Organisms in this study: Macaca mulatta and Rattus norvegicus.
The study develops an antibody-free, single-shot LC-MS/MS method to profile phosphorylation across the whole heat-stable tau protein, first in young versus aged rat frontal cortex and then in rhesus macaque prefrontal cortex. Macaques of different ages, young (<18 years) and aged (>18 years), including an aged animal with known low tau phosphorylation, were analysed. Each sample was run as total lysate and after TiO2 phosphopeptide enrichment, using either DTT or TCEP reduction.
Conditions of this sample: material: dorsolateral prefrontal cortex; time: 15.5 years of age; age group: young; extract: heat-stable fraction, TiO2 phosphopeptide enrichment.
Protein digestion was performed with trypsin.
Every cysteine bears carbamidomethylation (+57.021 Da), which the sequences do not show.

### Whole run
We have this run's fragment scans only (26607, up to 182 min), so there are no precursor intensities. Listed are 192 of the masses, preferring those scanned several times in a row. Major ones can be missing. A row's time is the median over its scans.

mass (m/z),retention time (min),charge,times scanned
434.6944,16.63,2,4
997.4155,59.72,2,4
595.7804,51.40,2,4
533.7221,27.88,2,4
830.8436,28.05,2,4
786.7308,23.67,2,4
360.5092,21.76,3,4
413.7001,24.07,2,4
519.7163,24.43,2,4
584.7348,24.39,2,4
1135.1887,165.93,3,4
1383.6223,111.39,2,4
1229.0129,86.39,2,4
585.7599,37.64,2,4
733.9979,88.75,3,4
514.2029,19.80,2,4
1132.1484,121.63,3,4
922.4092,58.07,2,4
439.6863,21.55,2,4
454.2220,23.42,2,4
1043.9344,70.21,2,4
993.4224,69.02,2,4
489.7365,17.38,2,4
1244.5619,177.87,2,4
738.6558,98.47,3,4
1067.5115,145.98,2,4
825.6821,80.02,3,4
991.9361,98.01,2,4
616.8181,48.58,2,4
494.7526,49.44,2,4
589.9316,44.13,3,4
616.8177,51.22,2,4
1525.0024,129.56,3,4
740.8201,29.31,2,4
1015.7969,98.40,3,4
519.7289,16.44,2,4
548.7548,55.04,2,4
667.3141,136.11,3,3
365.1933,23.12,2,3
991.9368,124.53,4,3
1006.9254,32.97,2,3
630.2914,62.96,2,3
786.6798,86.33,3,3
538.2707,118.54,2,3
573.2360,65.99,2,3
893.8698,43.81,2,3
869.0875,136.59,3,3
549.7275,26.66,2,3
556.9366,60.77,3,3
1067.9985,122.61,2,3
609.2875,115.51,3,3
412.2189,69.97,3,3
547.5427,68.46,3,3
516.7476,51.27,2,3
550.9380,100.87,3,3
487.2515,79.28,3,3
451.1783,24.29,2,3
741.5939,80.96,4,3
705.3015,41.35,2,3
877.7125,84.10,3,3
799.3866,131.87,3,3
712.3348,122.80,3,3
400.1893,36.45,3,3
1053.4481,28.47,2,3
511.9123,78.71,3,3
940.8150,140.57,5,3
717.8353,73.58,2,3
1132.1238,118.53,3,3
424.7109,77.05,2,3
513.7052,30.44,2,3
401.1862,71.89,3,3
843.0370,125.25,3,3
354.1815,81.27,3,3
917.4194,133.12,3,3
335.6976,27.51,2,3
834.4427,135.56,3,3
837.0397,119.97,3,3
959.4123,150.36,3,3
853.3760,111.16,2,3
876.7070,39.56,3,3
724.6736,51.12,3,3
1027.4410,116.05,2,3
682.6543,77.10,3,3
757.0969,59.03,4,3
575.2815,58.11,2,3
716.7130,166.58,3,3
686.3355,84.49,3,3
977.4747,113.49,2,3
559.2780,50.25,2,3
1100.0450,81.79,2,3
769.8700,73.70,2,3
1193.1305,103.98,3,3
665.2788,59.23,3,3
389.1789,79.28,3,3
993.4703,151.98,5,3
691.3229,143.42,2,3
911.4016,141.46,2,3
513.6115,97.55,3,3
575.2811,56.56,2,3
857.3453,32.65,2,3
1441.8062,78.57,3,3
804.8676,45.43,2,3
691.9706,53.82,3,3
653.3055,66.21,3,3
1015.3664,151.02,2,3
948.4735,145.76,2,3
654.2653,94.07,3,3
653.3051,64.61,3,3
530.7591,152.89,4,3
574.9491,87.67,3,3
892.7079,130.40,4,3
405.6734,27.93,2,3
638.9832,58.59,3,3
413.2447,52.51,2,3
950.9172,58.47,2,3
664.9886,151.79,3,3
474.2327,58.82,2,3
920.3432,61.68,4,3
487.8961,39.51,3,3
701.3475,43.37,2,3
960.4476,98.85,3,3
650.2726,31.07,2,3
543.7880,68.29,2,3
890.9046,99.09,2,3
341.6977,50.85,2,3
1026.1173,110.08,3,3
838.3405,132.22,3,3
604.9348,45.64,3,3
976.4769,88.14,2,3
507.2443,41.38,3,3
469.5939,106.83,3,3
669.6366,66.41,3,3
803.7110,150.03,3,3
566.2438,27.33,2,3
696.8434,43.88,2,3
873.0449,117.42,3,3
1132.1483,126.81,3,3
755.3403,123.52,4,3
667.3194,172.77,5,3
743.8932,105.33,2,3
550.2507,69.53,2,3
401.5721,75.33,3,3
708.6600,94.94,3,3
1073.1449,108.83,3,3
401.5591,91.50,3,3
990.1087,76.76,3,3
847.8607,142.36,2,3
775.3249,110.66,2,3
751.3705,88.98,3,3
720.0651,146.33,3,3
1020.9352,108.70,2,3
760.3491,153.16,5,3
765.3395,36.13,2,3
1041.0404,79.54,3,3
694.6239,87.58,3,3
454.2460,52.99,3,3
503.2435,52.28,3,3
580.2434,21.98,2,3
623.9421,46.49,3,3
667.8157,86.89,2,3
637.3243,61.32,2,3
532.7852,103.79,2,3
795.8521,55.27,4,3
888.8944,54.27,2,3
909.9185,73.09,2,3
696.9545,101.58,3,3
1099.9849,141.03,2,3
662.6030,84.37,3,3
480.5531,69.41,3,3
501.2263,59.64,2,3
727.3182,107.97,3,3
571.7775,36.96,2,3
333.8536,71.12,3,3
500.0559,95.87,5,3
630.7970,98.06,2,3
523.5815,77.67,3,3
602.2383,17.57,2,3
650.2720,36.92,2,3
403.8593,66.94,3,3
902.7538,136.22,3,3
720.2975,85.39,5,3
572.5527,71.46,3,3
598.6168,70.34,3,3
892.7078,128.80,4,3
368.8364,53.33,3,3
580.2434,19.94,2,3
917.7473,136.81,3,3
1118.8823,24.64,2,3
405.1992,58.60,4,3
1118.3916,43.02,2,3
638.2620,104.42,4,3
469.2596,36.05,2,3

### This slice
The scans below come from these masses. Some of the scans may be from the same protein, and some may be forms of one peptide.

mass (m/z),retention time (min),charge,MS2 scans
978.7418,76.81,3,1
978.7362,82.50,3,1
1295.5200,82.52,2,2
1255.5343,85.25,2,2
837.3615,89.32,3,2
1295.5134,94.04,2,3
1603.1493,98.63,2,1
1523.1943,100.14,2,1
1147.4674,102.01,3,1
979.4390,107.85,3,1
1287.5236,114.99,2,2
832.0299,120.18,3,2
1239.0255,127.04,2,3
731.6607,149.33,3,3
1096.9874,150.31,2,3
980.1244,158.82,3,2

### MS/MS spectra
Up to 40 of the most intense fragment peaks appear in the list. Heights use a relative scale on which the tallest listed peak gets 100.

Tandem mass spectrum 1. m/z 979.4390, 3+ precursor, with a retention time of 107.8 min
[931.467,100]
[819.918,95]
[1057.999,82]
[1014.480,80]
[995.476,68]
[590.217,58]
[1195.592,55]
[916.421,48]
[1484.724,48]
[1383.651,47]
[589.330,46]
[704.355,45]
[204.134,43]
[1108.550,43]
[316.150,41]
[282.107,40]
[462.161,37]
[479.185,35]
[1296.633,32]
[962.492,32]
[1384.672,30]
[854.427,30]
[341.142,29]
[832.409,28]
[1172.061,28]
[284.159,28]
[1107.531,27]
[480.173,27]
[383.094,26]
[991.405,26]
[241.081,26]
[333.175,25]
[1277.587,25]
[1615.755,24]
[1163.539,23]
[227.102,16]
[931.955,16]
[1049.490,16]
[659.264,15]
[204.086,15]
Match: QSS(ph)PDQVSPVSEMTSTSLYQDKQEGK [0.85] or QS(ph)SPDQVSPVSEMTSTSLYQDKQEGK [0.15]
Too few site-determining ions to place the modification firmly.
From: Microtubule-associated protein 1B (EGK_16567, G7MU92)
Annotation, taking the likeliest candidate: 204.13 is y2, 284.16 is internal VSP, 316.15 is y3-NH3, 333.18 is y3, 341.14 is internal PDQ, 383.09 is b3, 589.33 is y5, 704.36 is y6, 832.41 is y7, 916.42 is y16 2+, 995.48 is y8, 1014.48 is y18 2+, 1049.49 is y19-NH3 2+, 1058.00 is y19 2+, 1107.53 is y20 2+, 1108.55 is y9, 1195.59 is y10, 1277.59 is y23 2+, 1296.63 is y11, 1383.65 is y12, 1484.72 is y13, 1615.76 is y14

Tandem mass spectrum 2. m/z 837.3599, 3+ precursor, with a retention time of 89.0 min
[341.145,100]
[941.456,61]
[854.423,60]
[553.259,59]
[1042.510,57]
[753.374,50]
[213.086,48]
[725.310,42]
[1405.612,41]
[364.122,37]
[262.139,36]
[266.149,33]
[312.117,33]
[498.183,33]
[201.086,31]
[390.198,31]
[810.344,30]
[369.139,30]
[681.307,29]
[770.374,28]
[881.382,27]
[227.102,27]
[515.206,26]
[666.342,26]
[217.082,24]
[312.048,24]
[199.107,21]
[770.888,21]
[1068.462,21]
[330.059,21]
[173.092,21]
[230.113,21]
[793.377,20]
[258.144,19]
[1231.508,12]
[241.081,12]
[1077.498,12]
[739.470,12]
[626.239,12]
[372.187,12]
Match: QSSPDQVS(ph)PVSEM(ox)TSTSLYQDK [0.90]
From: Microtubule-associated protein 1B (EGK_16567, G7MU92)
Annotation: 213.09 is internal PD, 217.08 is internal SE, 262.14 is y2, 341.15 is internal PDQ, 372.19 is y3-H2O, 390.20 is y3, 498.18 is b5-NH3, 515.21 is b5, 553.26 is y4, 626.24 is b6-NH3, 666.34 is y5, 725.31 is b7-NH3, 753.37 is y6, 854.42 is y7, 941.46 is y8, 1042.51 is y9, 1405.61 is y12

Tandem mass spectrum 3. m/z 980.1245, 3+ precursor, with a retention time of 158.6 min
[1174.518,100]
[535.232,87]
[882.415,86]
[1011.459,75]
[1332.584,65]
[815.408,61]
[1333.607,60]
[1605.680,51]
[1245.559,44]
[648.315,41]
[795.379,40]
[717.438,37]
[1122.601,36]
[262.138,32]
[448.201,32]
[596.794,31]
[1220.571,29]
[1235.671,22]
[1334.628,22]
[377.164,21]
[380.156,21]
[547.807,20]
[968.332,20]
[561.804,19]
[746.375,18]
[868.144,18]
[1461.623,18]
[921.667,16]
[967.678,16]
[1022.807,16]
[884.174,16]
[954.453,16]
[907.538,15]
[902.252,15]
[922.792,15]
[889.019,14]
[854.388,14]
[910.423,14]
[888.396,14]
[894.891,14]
Match: VLS(ph)PLRS(ph)PPLIGSESAYESFLSADDK [0.99]
From: Microtubule-associated protein 1B (EGK_16567, G7MU92)
Annotation: 262.14 is y2, 377.16 is y3, 380.16 is b3, 448.20 is y4, 535.23 is y5, 561.80 is b10-H3PO4 2+, 648.32 is y6, 795.38 is y7, 815.41 is b7-H3PO4, 882.42 is y8, 1011.46 is y9, 1122.60 is b10-H3PO4, 1174.52 is y10, 1220.57 is b10, 1245.56 is y11, 1332.58 is y12, 1461.62 is y13, 1605.68 is y15

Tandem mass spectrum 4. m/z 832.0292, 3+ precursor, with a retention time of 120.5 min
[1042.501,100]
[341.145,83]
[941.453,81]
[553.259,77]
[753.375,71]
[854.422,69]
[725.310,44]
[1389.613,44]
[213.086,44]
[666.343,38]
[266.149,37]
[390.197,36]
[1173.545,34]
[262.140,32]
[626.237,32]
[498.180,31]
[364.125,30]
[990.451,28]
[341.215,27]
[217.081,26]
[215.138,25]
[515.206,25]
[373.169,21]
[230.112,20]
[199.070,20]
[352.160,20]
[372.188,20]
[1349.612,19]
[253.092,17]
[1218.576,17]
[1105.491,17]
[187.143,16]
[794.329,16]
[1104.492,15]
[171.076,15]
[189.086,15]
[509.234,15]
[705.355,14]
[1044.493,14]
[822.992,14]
Against scan 2, the neutral mass is about 15.99 Da lighter. Recurring here: that scan's y2, y3, y4, y5, y6, y7, y8 and y9. Moved by the same mass: scan 2's y12 to 1389.61.
Match: QSSPDQVS(ph)PVSEMTSTSLYQDK [0.98]
From: Microtubule-associated protein 1B (EGK_16567, G7MU92)
Annotation: 171.08 is internal TS-H2O, 189.09 is internal TS, 199.07 is b2-NH3, 213.09 is internal PD, 217.08 is internal SE, 262.14 is y2, 341.15 is internal PDQ, 364.13 is internal VS(ph)P, 372.19 is y3-H2O, 373.17 is y3-NH3, 390.20 is y3, 498.18 is b5-NH3, 515.21 is b5, 553.26 is y4, 626.24 is b6-NH3, 666.34 is y5, 725.31 is b7-NH3, 753.38 is y6, 854.42 is y7, 941.45 is y8, 1042.50 is y9, 1173.55 is y10, 1389.61 is y12

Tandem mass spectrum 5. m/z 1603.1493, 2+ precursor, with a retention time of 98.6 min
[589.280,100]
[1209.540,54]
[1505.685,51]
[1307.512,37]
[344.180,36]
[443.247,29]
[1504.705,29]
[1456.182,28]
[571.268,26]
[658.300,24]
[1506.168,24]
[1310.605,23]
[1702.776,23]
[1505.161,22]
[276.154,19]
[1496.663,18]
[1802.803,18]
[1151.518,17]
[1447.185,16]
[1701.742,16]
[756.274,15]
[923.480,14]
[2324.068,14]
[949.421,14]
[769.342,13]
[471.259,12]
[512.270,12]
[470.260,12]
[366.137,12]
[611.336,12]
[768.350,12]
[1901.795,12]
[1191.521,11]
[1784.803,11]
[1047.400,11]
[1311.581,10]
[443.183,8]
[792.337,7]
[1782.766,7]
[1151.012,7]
Match: TLEVVS(ph)PSQSVTGS(ph)AGHTPYYQS(ph)PTDEK [0.20] or TLEVVS(ph)PSQS(ph)VTGSAGHTPYYQS(ph)PTDEK [0.20] or TLEVVS(ph)PSQSVTGSAGHT(ph)PYYQS(ph)PTDEK [0.10] or TLEVVS(ph)PSQSVT(ph)GSAGHTPYYQS(ph)PTDEK [0.10] or something unlisted [0.40]
Too few site-determining ions to place the modification firmly.
From: Microtubule-associated protein 1B (EGK_16567, G7MU92), if the peptide is right
Annotation, taking the likeliest candidate: 276.15 is y2, 344.18 is b3, 443.25 is b4, 571.27 is y5-H2O, 589.28 is y5, 611.34 is b6-H3PO4, 658.30 is y6-H3PO4, 756.27 is y6, 923.48 is b9-H3PO4, 949.42 is y8-H3PO4, 1047.40 is y8, 1209.54 is y10-H3PO4, 1307.51 is y10, 1505.69 is b15-H3PO4

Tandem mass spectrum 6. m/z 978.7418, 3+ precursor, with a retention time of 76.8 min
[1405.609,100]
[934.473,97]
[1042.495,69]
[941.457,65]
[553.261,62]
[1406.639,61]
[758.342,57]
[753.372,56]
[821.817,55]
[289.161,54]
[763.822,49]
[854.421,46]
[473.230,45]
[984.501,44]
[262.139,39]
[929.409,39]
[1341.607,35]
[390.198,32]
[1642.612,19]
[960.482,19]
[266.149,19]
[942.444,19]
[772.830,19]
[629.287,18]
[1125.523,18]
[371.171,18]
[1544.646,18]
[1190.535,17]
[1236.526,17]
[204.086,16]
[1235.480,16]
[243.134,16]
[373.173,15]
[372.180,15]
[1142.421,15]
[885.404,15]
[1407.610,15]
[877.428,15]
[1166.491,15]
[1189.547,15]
Against scan 2, this peptide measures about 424.15 Da heavier. Shared peaks include that scan's y2, y3, y4, y6, y7, y8, y9 and y12.
Match: SEKQSS(ph)PDQVS(ph)PVSEM(ox)TSTSLYQDK [0.75] or SEKQS(ph)SPDQVS(ph)PVSEM(ox)TSTSLYQDK [0.20]
Too few site-determining ions to place the modification firmly.
From: Microtubule-associated protein 1B (EGK_16567, G7MU92)
Annotation, taking the likeliest candidate: 262.14 is y2, 373.17 is y3-NH3, 390.20 is y3, 473.23 is b4, 553.26 is y4, 629.29 is b6-H3PO4, 753.37 is y6, 854.42 is y7, 885.40 is y16-H3PO4 2+, 941.46 is y8, 1042.50 is y9, 1189.55 is y10, 1235.48 is b11-H3PO4, 1341.61 is y12-CH4SO, 1405.61 is y12

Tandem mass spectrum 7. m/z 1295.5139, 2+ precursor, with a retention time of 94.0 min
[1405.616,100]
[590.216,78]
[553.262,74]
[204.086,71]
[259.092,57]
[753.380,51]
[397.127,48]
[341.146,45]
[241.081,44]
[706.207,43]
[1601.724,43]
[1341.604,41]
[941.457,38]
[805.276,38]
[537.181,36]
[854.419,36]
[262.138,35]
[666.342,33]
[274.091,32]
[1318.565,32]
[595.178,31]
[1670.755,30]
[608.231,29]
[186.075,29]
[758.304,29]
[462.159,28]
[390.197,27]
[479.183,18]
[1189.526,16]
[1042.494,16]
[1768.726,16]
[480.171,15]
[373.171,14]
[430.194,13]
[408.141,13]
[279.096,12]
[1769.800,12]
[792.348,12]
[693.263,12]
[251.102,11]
Relative to scan 2, this peptide measures about 79.96 Da heavier. The peaks in common include scan 2's y3, y4, y5, y6, y7, y8, y9 and y12.
Match: QSS(ph)PDQVS(ph)PVSEM(ox)TSTSLYQDK [0.75] or QS(ph)SPDQVS(ph)PVSEM(ox)TSTSLYQDK [0.20]
Too few site-determining ions to place the modification firmly.
From: Microtubule-associated protein 1B (EGK_16567, G7MU92)
Annotation, taking the likeliest candidate: 262.14 is y2, 341.15 is internal PDQ, 373.17 is y3-NH3, 390.20 is y3, 553.26 is y4, 595.18 is b5, 666.34 is y5, 706.21 is b6-NH3, 753.38 is y6, 792.35 is y14-H2O 2+, 805.28 is b7-NH3, 854.42 is y7, 941.46 is y8, 1042.49 is y9, 1189.53 is y10, 1318.57 is y11, 1341.60 is y12-CH4SO, 1405.62 is y12, 1601.72 is y14, 1670.76 is y15-H3PO4, 1768.73 is y15, 1769.80 is y16-H3PO4

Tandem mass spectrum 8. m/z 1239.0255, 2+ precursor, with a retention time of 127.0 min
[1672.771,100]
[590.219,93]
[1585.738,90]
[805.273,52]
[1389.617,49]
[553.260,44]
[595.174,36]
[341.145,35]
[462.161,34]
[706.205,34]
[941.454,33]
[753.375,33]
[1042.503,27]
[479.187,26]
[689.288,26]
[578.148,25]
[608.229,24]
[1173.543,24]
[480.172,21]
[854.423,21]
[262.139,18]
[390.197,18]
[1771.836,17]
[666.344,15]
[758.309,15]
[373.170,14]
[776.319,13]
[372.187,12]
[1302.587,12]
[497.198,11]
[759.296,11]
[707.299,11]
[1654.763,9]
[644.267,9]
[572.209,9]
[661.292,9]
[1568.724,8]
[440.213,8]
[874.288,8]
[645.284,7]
Compared with scan 4, this peptide measures about 17.03 Da lighter. Recurring here: that scan's y4, y5, y6, y7, y8, y9, y10 and y12.
Match: (pyro)-QSS(ph)PDQVSPVSEMTSTSLYQDK [0.80] or (pyro)-QS(ph)SPDQVSPVSEMTSTSLYQDK [0.20]
Too few site-determining ions to place the modification firmly.
From: Microtubule-associated protein 1B (EGK_16567, G7MU92)
Annotation, taking the likeliest candidate: 262.14 is y2, 341.15 is internal PDQ, 372.19 is y3-H2O, 373.17 is y3-NH3, 390.20 is y3, 440.21 is internal PDQV, 480.17 is b5-H3PO4, 553.26 is y4, 578.15 is b5, 608.23 is b6-H3PO4, 666.34 is y5, 706.21 is b6, 707.30 is b7-H3PO4, 753.38 is y6, 805.27 is b7, 854.42 is y7, 874.29 is b8-H2O, 941.45 is y8, 1042.50 is y9, 1173.54 is y10, 1302.59 is y11, 1389.62 is y12, 1585.74 is y14, 1654.76 is y15-H2O, 1672.77 is y15, 1771.84 is y16

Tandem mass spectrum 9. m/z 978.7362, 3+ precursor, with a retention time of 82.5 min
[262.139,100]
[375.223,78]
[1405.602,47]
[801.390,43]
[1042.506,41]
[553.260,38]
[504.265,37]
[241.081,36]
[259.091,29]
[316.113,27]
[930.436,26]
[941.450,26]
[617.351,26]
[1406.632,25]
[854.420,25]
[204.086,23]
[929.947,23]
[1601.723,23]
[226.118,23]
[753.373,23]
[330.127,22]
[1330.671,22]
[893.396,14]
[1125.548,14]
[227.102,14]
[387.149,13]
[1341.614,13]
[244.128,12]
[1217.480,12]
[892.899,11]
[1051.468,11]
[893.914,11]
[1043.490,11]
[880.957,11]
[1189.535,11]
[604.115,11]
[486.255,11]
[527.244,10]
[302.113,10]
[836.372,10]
Match: SEKQSS(ph)PDQVS(ph)PVSEM(ox)TSTSLYQDK [0.25] or S(ph)EKQSSPDQVS(ph)PVSEM(ox)TSTSLYQDK [0.20] or S(ph)EKQSS(ph)PDQVSPVSEM(ox)TSTSLYQDK [0.15] or SEKQS(ph)SPDQVS(ph)PVSEM(ox)TSTSLYQDK [0.10] or something unlisted [0.30]
Too few site-determining ions to place the modification firmly.
From: Microtubule-associated protein 1B (EGK_16567, G7MU92), if the peptide is right
Annotation, taking the likeliest candidate: 244.13 is y2-H2O, 262.14 is y2, 553.26 is y4, 753.37 is y6, 854.42 is y7, 941.45 is y8, 1042.51 is y9, 1189.54 is y10, 1341.61 is y12-CH4SO, 1405.60 is y12, 1601.72 is y14

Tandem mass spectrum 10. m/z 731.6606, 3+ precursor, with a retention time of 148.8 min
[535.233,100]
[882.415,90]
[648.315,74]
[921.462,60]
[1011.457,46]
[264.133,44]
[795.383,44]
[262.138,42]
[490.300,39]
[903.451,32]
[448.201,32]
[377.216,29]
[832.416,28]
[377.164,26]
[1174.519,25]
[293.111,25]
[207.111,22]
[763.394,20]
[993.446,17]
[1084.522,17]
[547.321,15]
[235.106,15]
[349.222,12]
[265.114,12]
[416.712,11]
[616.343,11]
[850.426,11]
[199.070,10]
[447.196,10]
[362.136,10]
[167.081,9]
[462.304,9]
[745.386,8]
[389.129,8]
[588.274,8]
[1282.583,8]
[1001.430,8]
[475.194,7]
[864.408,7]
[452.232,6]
Against scan 3, the neutral mass is about 745.39 Da lighter. Recurring here: scan 3's y3, y4, y5, y6, y7, y8, y9 and y10.
Match: S(ph)PPLIGSESAYESFLSADDK [0.99]
From: Microtubule-associated protein 1B (EGK_16567, G7MU92)
Annotation: 167.08 is b2-H3PO4, 207.11 is internal AY-CO, 235.11 is internal AY, 262.14 is y2, 264.13 is b3-H3PO4, 265.11 is internal YE-CO, 293.11 is internal YE, 377.16 is y3, 377.22 is b4-H3PO4, 389.13 is internal SADD, 447.20 is a4, 448.20 is y4, 475.19 is b4, 490.30 is b5-H3PO4, 535.23 is y5, 547.32 is b6-H3PO4, 588.27 is b5, 648.32 is y6, 763.39 is b8-H3PO4, 795.38 is y7, 850.43 is b9-H3PO4, 864.41 is y8-H2O, 882.42 is y8, 921.46 is b10-H3PO4, 993.45 is y9-H2O, 1001.43 is b10-H2O, 1011.46 is y9, 1084.52 is b11-H3PO4, 1174.52 is y10

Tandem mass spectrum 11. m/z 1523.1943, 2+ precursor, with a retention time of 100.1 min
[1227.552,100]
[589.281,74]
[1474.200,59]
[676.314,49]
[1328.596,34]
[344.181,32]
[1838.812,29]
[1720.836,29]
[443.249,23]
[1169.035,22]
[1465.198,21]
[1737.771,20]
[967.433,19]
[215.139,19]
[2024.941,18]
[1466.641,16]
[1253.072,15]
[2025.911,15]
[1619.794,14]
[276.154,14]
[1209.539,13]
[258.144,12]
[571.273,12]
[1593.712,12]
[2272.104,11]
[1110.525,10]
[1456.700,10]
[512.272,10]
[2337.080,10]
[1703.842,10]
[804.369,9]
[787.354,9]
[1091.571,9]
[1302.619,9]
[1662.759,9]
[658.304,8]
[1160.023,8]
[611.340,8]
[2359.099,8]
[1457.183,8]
Match: TLEVVS(ph)PSQSVTGSAGHTPYYQSPTDEK [0.95]
From: Microtubule-associated protein 1B (EGK_16567, G7MU92)
Annotation: 215.14 is b2, 258.14 is y2-H2O, 276.15 is y2, 344.18 is b3, 443.25 is b4, 571.27 is y5-H2O, 589.28 is y5, 611.34 is b6-H3PO4, 658.30 is y6-H2O, 676.31 is y6, 804.37 is y7, 967.43 is y8, 1160.02 is y22-H2O 2+, 1169.04 is y22 2+, 1209.54 is y10-H2O, 1227.55 is y10, 1253.07 is y24-H3PO4 2+, 1302.62 is y25-H3PO4 2+, 1328.60 is y11, 1474.20 is p-H3PO4 2+, 1593.71 is y14, 1619.79 is b17-H3PO4, 1720.84 is b18-H3PO4, 1737.77 is y16, 1838.81 is y17, 2272.10 is b22-H3PO4, 2337.08 is y22, 2359.10 is b23-H3PO4

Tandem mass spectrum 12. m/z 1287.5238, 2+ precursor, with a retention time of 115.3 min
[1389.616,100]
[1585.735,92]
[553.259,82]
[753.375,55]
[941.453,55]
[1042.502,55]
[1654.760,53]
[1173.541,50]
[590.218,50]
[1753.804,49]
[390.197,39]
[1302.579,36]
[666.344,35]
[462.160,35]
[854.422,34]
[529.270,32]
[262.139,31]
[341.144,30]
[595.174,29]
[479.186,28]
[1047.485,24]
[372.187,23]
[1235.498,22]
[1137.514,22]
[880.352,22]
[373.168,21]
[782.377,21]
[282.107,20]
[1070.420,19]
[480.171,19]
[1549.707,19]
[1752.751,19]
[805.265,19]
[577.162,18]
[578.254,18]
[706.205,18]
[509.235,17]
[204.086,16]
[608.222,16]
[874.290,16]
Compared with scan 4, the neutral mass is about 79.97 Da heavier. Shared peaks include scan 4's y4, y5, y6, y7, y8, y9, y10 and y12. Moved by the same mass: scan 4's b5 to 595.17.
Match: QSS(ph)PDQVS(ph)PVSEMTSTSLYQDK [0.75] or QS(ph)SPDQVS(ph)PVSEMTSTSLYQDK [0.20]
Too few site-determining ions to place the modification firmly.
From: Microtubule-associated protein 1B (EGK_16567, G7MU92)
Annotation, taking the likeliest candidate: 262.14 is y2, 341.14 is internal PDQ, 372.19 is y3-H2O, 373.17 is y3-NH3, 390.20 is y3, 553.26 is y4, 577.16 is b5-H2O, 595.17 is b5, 666.34 is y5, 706.21 is b6-NH3, 753.38 is y6, 854.42 is y7, 941.45 is y8, 1042.50 is y9, 1047.49 is y19-H3PO4 2+, 1173.54 is y10, 1302.58 is y11, 1389.62 is y12, 1585.74 is y14, 1654.76 is y15-H3PO4

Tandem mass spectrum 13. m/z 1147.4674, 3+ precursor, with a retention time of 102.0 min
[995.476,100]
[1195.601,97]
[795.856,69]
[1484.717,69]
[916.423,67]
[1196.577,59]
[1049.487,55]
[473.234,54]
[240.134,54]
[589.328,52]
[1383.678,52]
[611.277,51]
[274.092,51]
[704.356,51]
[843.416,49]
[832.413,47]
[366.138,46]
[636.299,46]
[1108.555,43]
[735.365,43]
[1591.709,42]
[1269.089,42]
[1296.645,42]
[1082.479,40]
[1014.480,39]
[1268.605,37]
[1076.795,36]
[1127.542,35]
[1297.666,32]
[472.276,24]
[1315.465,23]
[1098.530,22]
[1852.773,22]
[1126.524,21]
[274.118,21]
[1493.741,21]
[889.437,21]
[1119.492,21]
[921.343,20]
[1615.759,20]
Compared with scan 1, the neutral mass is about 504.09 Da heavier. Shared peaks include that scan's y9, y10, y11, y12, y13, y14, y16 2+ and y18 2+.
Match: SEKQS(ph)S(ph)PDQVS(ph)PVSEMTSTSLYQDKQEGK [0.85] or S(ph)EKQSS(ph)PDQVS(ph)PVSEMTSTSLYQDKQEGK [0.05]
Too few site-determining ions to place the modification firmly.
From: Microtubule-associated protein 1B (EGK_16567, G7MU92)
Annotation, taking the likeliest candidate: 473.23 is b4, 589.33 is y5, 704.36 is y6, 832.41 is y7, 916.42 is y16 2+, 995.48 is y8, 1014.48 is y18 2+, 1098.53 is y20-H3PO4 2+, 1108.56 is y9, 1195.60 is y10, 1268.61 is y23-H3PO4 2+, 1296.65 is y11, 1315.47 is b11-H3PO4, 1383.68 is y12, 1484.72 is y13, 1615.76 is y14

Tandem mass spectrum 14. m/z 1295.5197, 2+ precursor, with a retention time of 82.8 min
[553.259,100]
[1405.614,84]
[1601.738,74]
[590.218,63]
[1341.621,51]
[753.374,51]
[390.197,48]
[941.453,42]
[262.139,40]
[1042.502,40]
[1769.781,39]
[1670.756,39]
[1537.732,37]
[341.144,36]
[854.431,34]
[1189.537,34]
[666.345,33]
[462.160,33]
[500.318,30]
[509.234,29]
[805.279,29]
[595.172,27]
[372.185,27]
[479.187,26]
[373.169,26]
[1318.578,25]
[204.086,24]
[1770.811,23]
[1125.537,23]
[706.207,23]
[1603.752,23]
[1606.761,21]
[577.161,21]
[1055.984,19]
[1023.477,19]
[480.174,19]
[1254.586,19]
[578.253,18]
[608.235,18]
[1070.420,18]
Relative to scan 2, this peptide measures about 79.97 Da heavier. The peaks in common include scan 2's y3, y4, y5, y6, y7, y8, y9 and y12. Moved by the same mass: that scan's b5 to 595.17.
Match: QSS(ph)PDQVS(ph)PVSEM(ox)TSTSLYQDK [0.75] or QS(ph)SPDQVS(ph)PVSEM(ox)TSTSLYQDK [0.20]
Too few site-determining ions to place the modification firmly.
From: Microtubule-associated protein 1B (EGK_16567, G7MU92)
Annotation, taking the likeliest candidate: 262.14 is y2, 341.14 is internal PDQ, 372.19 is y3-H2O, 373.17 is y3-NH3, 390.20 is y3, 553.26 is y4, 577.16 is b5-H2O, 595.17 is b5, 666.35 is y5, 706.21 is b6-NH3, 753.37 is y6, 805.28 is b7-NH3, 854.43 is y7, 941.45 is y8, 1042.50 is y9, 1125.54 is y10-CH4SO, 1189.54 is y10, 1254.59 is y11-CH4SO, 1318.58 is y11, 1341.62 is y12-CH4SO, 1405.61 is y12, 1537.73 is y14-CH4SO, 1601.74 is y14, 1670.76 is y15-H3PO4

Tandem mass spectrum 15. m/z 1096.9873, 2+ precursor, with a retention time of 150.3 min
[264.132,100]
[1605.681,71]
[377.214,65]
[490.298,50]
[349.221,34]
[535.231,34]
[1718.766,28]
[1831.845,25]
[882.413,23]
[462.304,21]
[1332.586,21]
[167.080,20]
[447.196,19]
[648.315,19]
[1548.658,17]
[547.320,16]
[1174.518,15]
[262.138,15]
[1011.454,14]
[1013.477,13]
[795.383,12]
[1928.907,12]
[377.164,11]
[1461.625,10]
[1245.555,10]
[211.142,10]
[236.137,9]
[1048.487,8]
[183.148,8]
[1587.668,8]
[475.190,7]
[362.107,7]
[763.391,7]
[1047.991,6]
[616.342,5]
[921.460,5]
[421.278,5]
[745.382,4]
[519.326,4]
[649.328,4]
The same neutral mass as scan 10, at another charge. Shared peaks include that scan's y2, y3, y5, y6, y7, y8, y9 and y10.
Match: S(ph)PPLIGSESAYESFLSADDK [0.99]
From: Microtubule-associated protein 1B (EGK_16567, G7MU92)
Annotation: 167.08 is b2-H3PO4, 183.15 is internal PL-CO, 211.14 is internal PL, 262.14 is y2, 264.13 is b3-H3PO4, 362.11 is b3, 377.16 is y3, 377.21 is b4-H3PO4, 421.28 is internal PPLI, 447.20 is a4, 475.19 is b4, 490.30 is b5-H3PO4, 535.23 is y5, 547.32 is b6-H3PO4, 648.32 is y6, 763.39 is b8-H3PO4, 795.38 is y7, 882.41 is y8, 921.46 is b10-H3PO4, 1011.45 is y9, 1013.48 is y19 2+, 1047.99 is p-H3PO4 2+, 1048.49 is p-H3PO4 2+ 13C, 1174.52 is y10, 1245.56 is y11, 1332.59 is y12, 1461.63 is y13, 1548.66 is y14, 1587.67 is y15-H2O, 1605.68 is y15, 1718.77 is y16, 1831.85 is y17, 1928.91 is y18

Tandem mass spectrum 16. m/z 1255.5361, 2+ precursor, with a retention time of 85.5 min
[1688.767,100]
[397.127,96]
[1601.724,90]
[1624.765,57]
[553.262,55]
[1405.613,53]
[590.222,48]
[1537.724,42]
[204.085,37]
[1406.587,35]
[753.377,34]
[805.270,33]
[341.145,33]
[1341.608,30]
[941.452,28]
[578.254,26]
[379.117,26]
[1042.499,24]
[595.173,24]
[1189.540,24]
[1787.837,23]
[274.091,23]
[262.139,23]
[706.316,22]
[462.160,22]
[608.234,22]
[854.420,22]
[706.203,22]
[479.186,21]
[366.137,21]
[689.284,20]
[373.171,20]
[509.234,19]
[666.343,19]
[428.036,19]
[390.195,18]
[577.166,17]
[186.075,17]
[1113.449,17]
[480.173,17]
The same neutral mass as scan 2, in a different charge state, but 4 min earlier. A modification may sit on another residue here, which would move the fragments between the two sites. Shared peaks include that scan's y3, y4, y5, y6, y7, y8, y9 and y12.
Match: QSS(ph)PDQVSPVSEM(ox)TSTSLYQDK [0.80] or QS(ph)SPDQVSPVSEM(ox)TSTSLYQDK [0.20]
Too few site-determining ions to place the modification firmly.
From: Microtubule-associated protein 1B (EGK_16567, G7MU92)
Annotation, taking the likeliest candidate: 262.14 is y2, 341.15 is internal PDQ, 373.17 is y3-NH3, 390.20 is y3, 553.26 is y4, 577.17 is b5-H2O, 595.17 is b5, 666.34 is y5, 706.20 is b6-NH3, 753.38 is y6, 805.27 is b7-NH3, 854.42 is y7, 941.45 is y8, 1042.50 is y9, 1189.54 is y10, 1341.61 is y12-CH4SO, 1405.61 is y12, 1601.72 is y14, 1624.77 is y15-CH4SO, 1688.77 is y15, 1787.84 is y16

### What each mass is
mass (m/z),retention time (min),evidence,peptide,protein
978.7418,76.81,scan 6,SEKQSS(ph)PDQVS(ph)PVSEM(ox)TSTSLYQDK (site uncertain),Microtubule-associated protein 1B (G7MU92)
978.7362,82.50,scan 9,SEKQSS(ph)PDQVS(ph)PVSEM(ox)TSTSLYQDK (only a guess),"Microtubule-associated protein 1B (G7MU92), if the peptide is right"
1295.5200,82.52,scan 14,QSS(ph)PDQVS(ph)PVSEM(ox)TSTSLYQDK (site uncertain),Microtubule-associated protein 1B (G7MU92)
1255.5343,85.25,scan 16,QSS(ph)PDQVSPVSEM(ox)TSTSLYQDK (site uncertain),Microtubule-associated protein 1B (G7MU92)
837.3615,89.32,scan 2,QSSPDQVS(ph)PVSEM(ox)TSTSLYQDK,Microtubule-associated protein 1B (G7MU92)
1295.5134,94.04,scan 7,QSS(ph)PDQVS(ph)PVSEM(ox)TSTSLYQDK (site uncertain),Microtubule-associated protein 1B (G7MU92)
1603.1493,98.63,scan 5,TLEVVS(ph)PSQSVTGS(ph)AGHTPYYQS(ph)PTDEK (only a guess),"Microtubule-associated protein 1B (G7MU92), if the peptide is right"
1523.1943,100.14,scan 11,TLEVVS(ph)PSQSVTGSAGHTPYYQSPTDEK,Microtubule-associated protein 1B (G7MU92)
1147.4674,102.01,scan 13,SEKQS(ph)S(ph)PDQVS(ph)PVSEMTSTSLYQDKQEGK (site uncertain),Microtubule-associated protein 1B (G7MU92)
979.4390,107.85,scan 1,QSS(ph)PDQVSPVSEMTSTSLYQDKQEGK (site uncertain),Microtubule-associated protein 1B (G7MU92)
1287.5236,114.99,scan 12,QSS(ph)PDQVS(ph)PVSEMTSTSLYQDK (site uncertain),Microtubule-associated protein 1B (G7MU92)
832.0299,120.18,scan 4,QSSPDQVS(ph)PVSEMTSTSLYQDK,Microtubule-associated protein 1B (G7MU92)
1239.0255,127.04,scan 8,(pyro)-QSS(ph)PDQVSPVSEMTSTSLYQDK (site uncertain),Microtubule-associated protein 1B (G7MU92)
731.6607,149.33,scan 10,S(ph)PPLIGSESAYESFLSADDK,Microtubule-associated protein 1B (G7MU92)
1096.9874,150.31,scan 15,S(ph)PPLIGSESAYESFLSADDK,Microtubule-associated protein 1B (G7MU92)
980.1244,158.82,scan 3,VLS(ph)PLRS(ph)PPLIGSESAYESFLSADDK,Microtubule-associated protein 1B (G7MU92)

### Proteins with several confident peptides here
- Scans 1, 2, 3, 4, 6, 7, 8, 10, 11, 12, 13, 14, 15 and 16: 7 peptides of Microtubule-associated protein 1B (EGK_16567, G7MU92). These scans cover residues 1317-1344, 1394-1419 and 1433-1461 of its 2468 residues. Scans 5 and 9 may belong here too.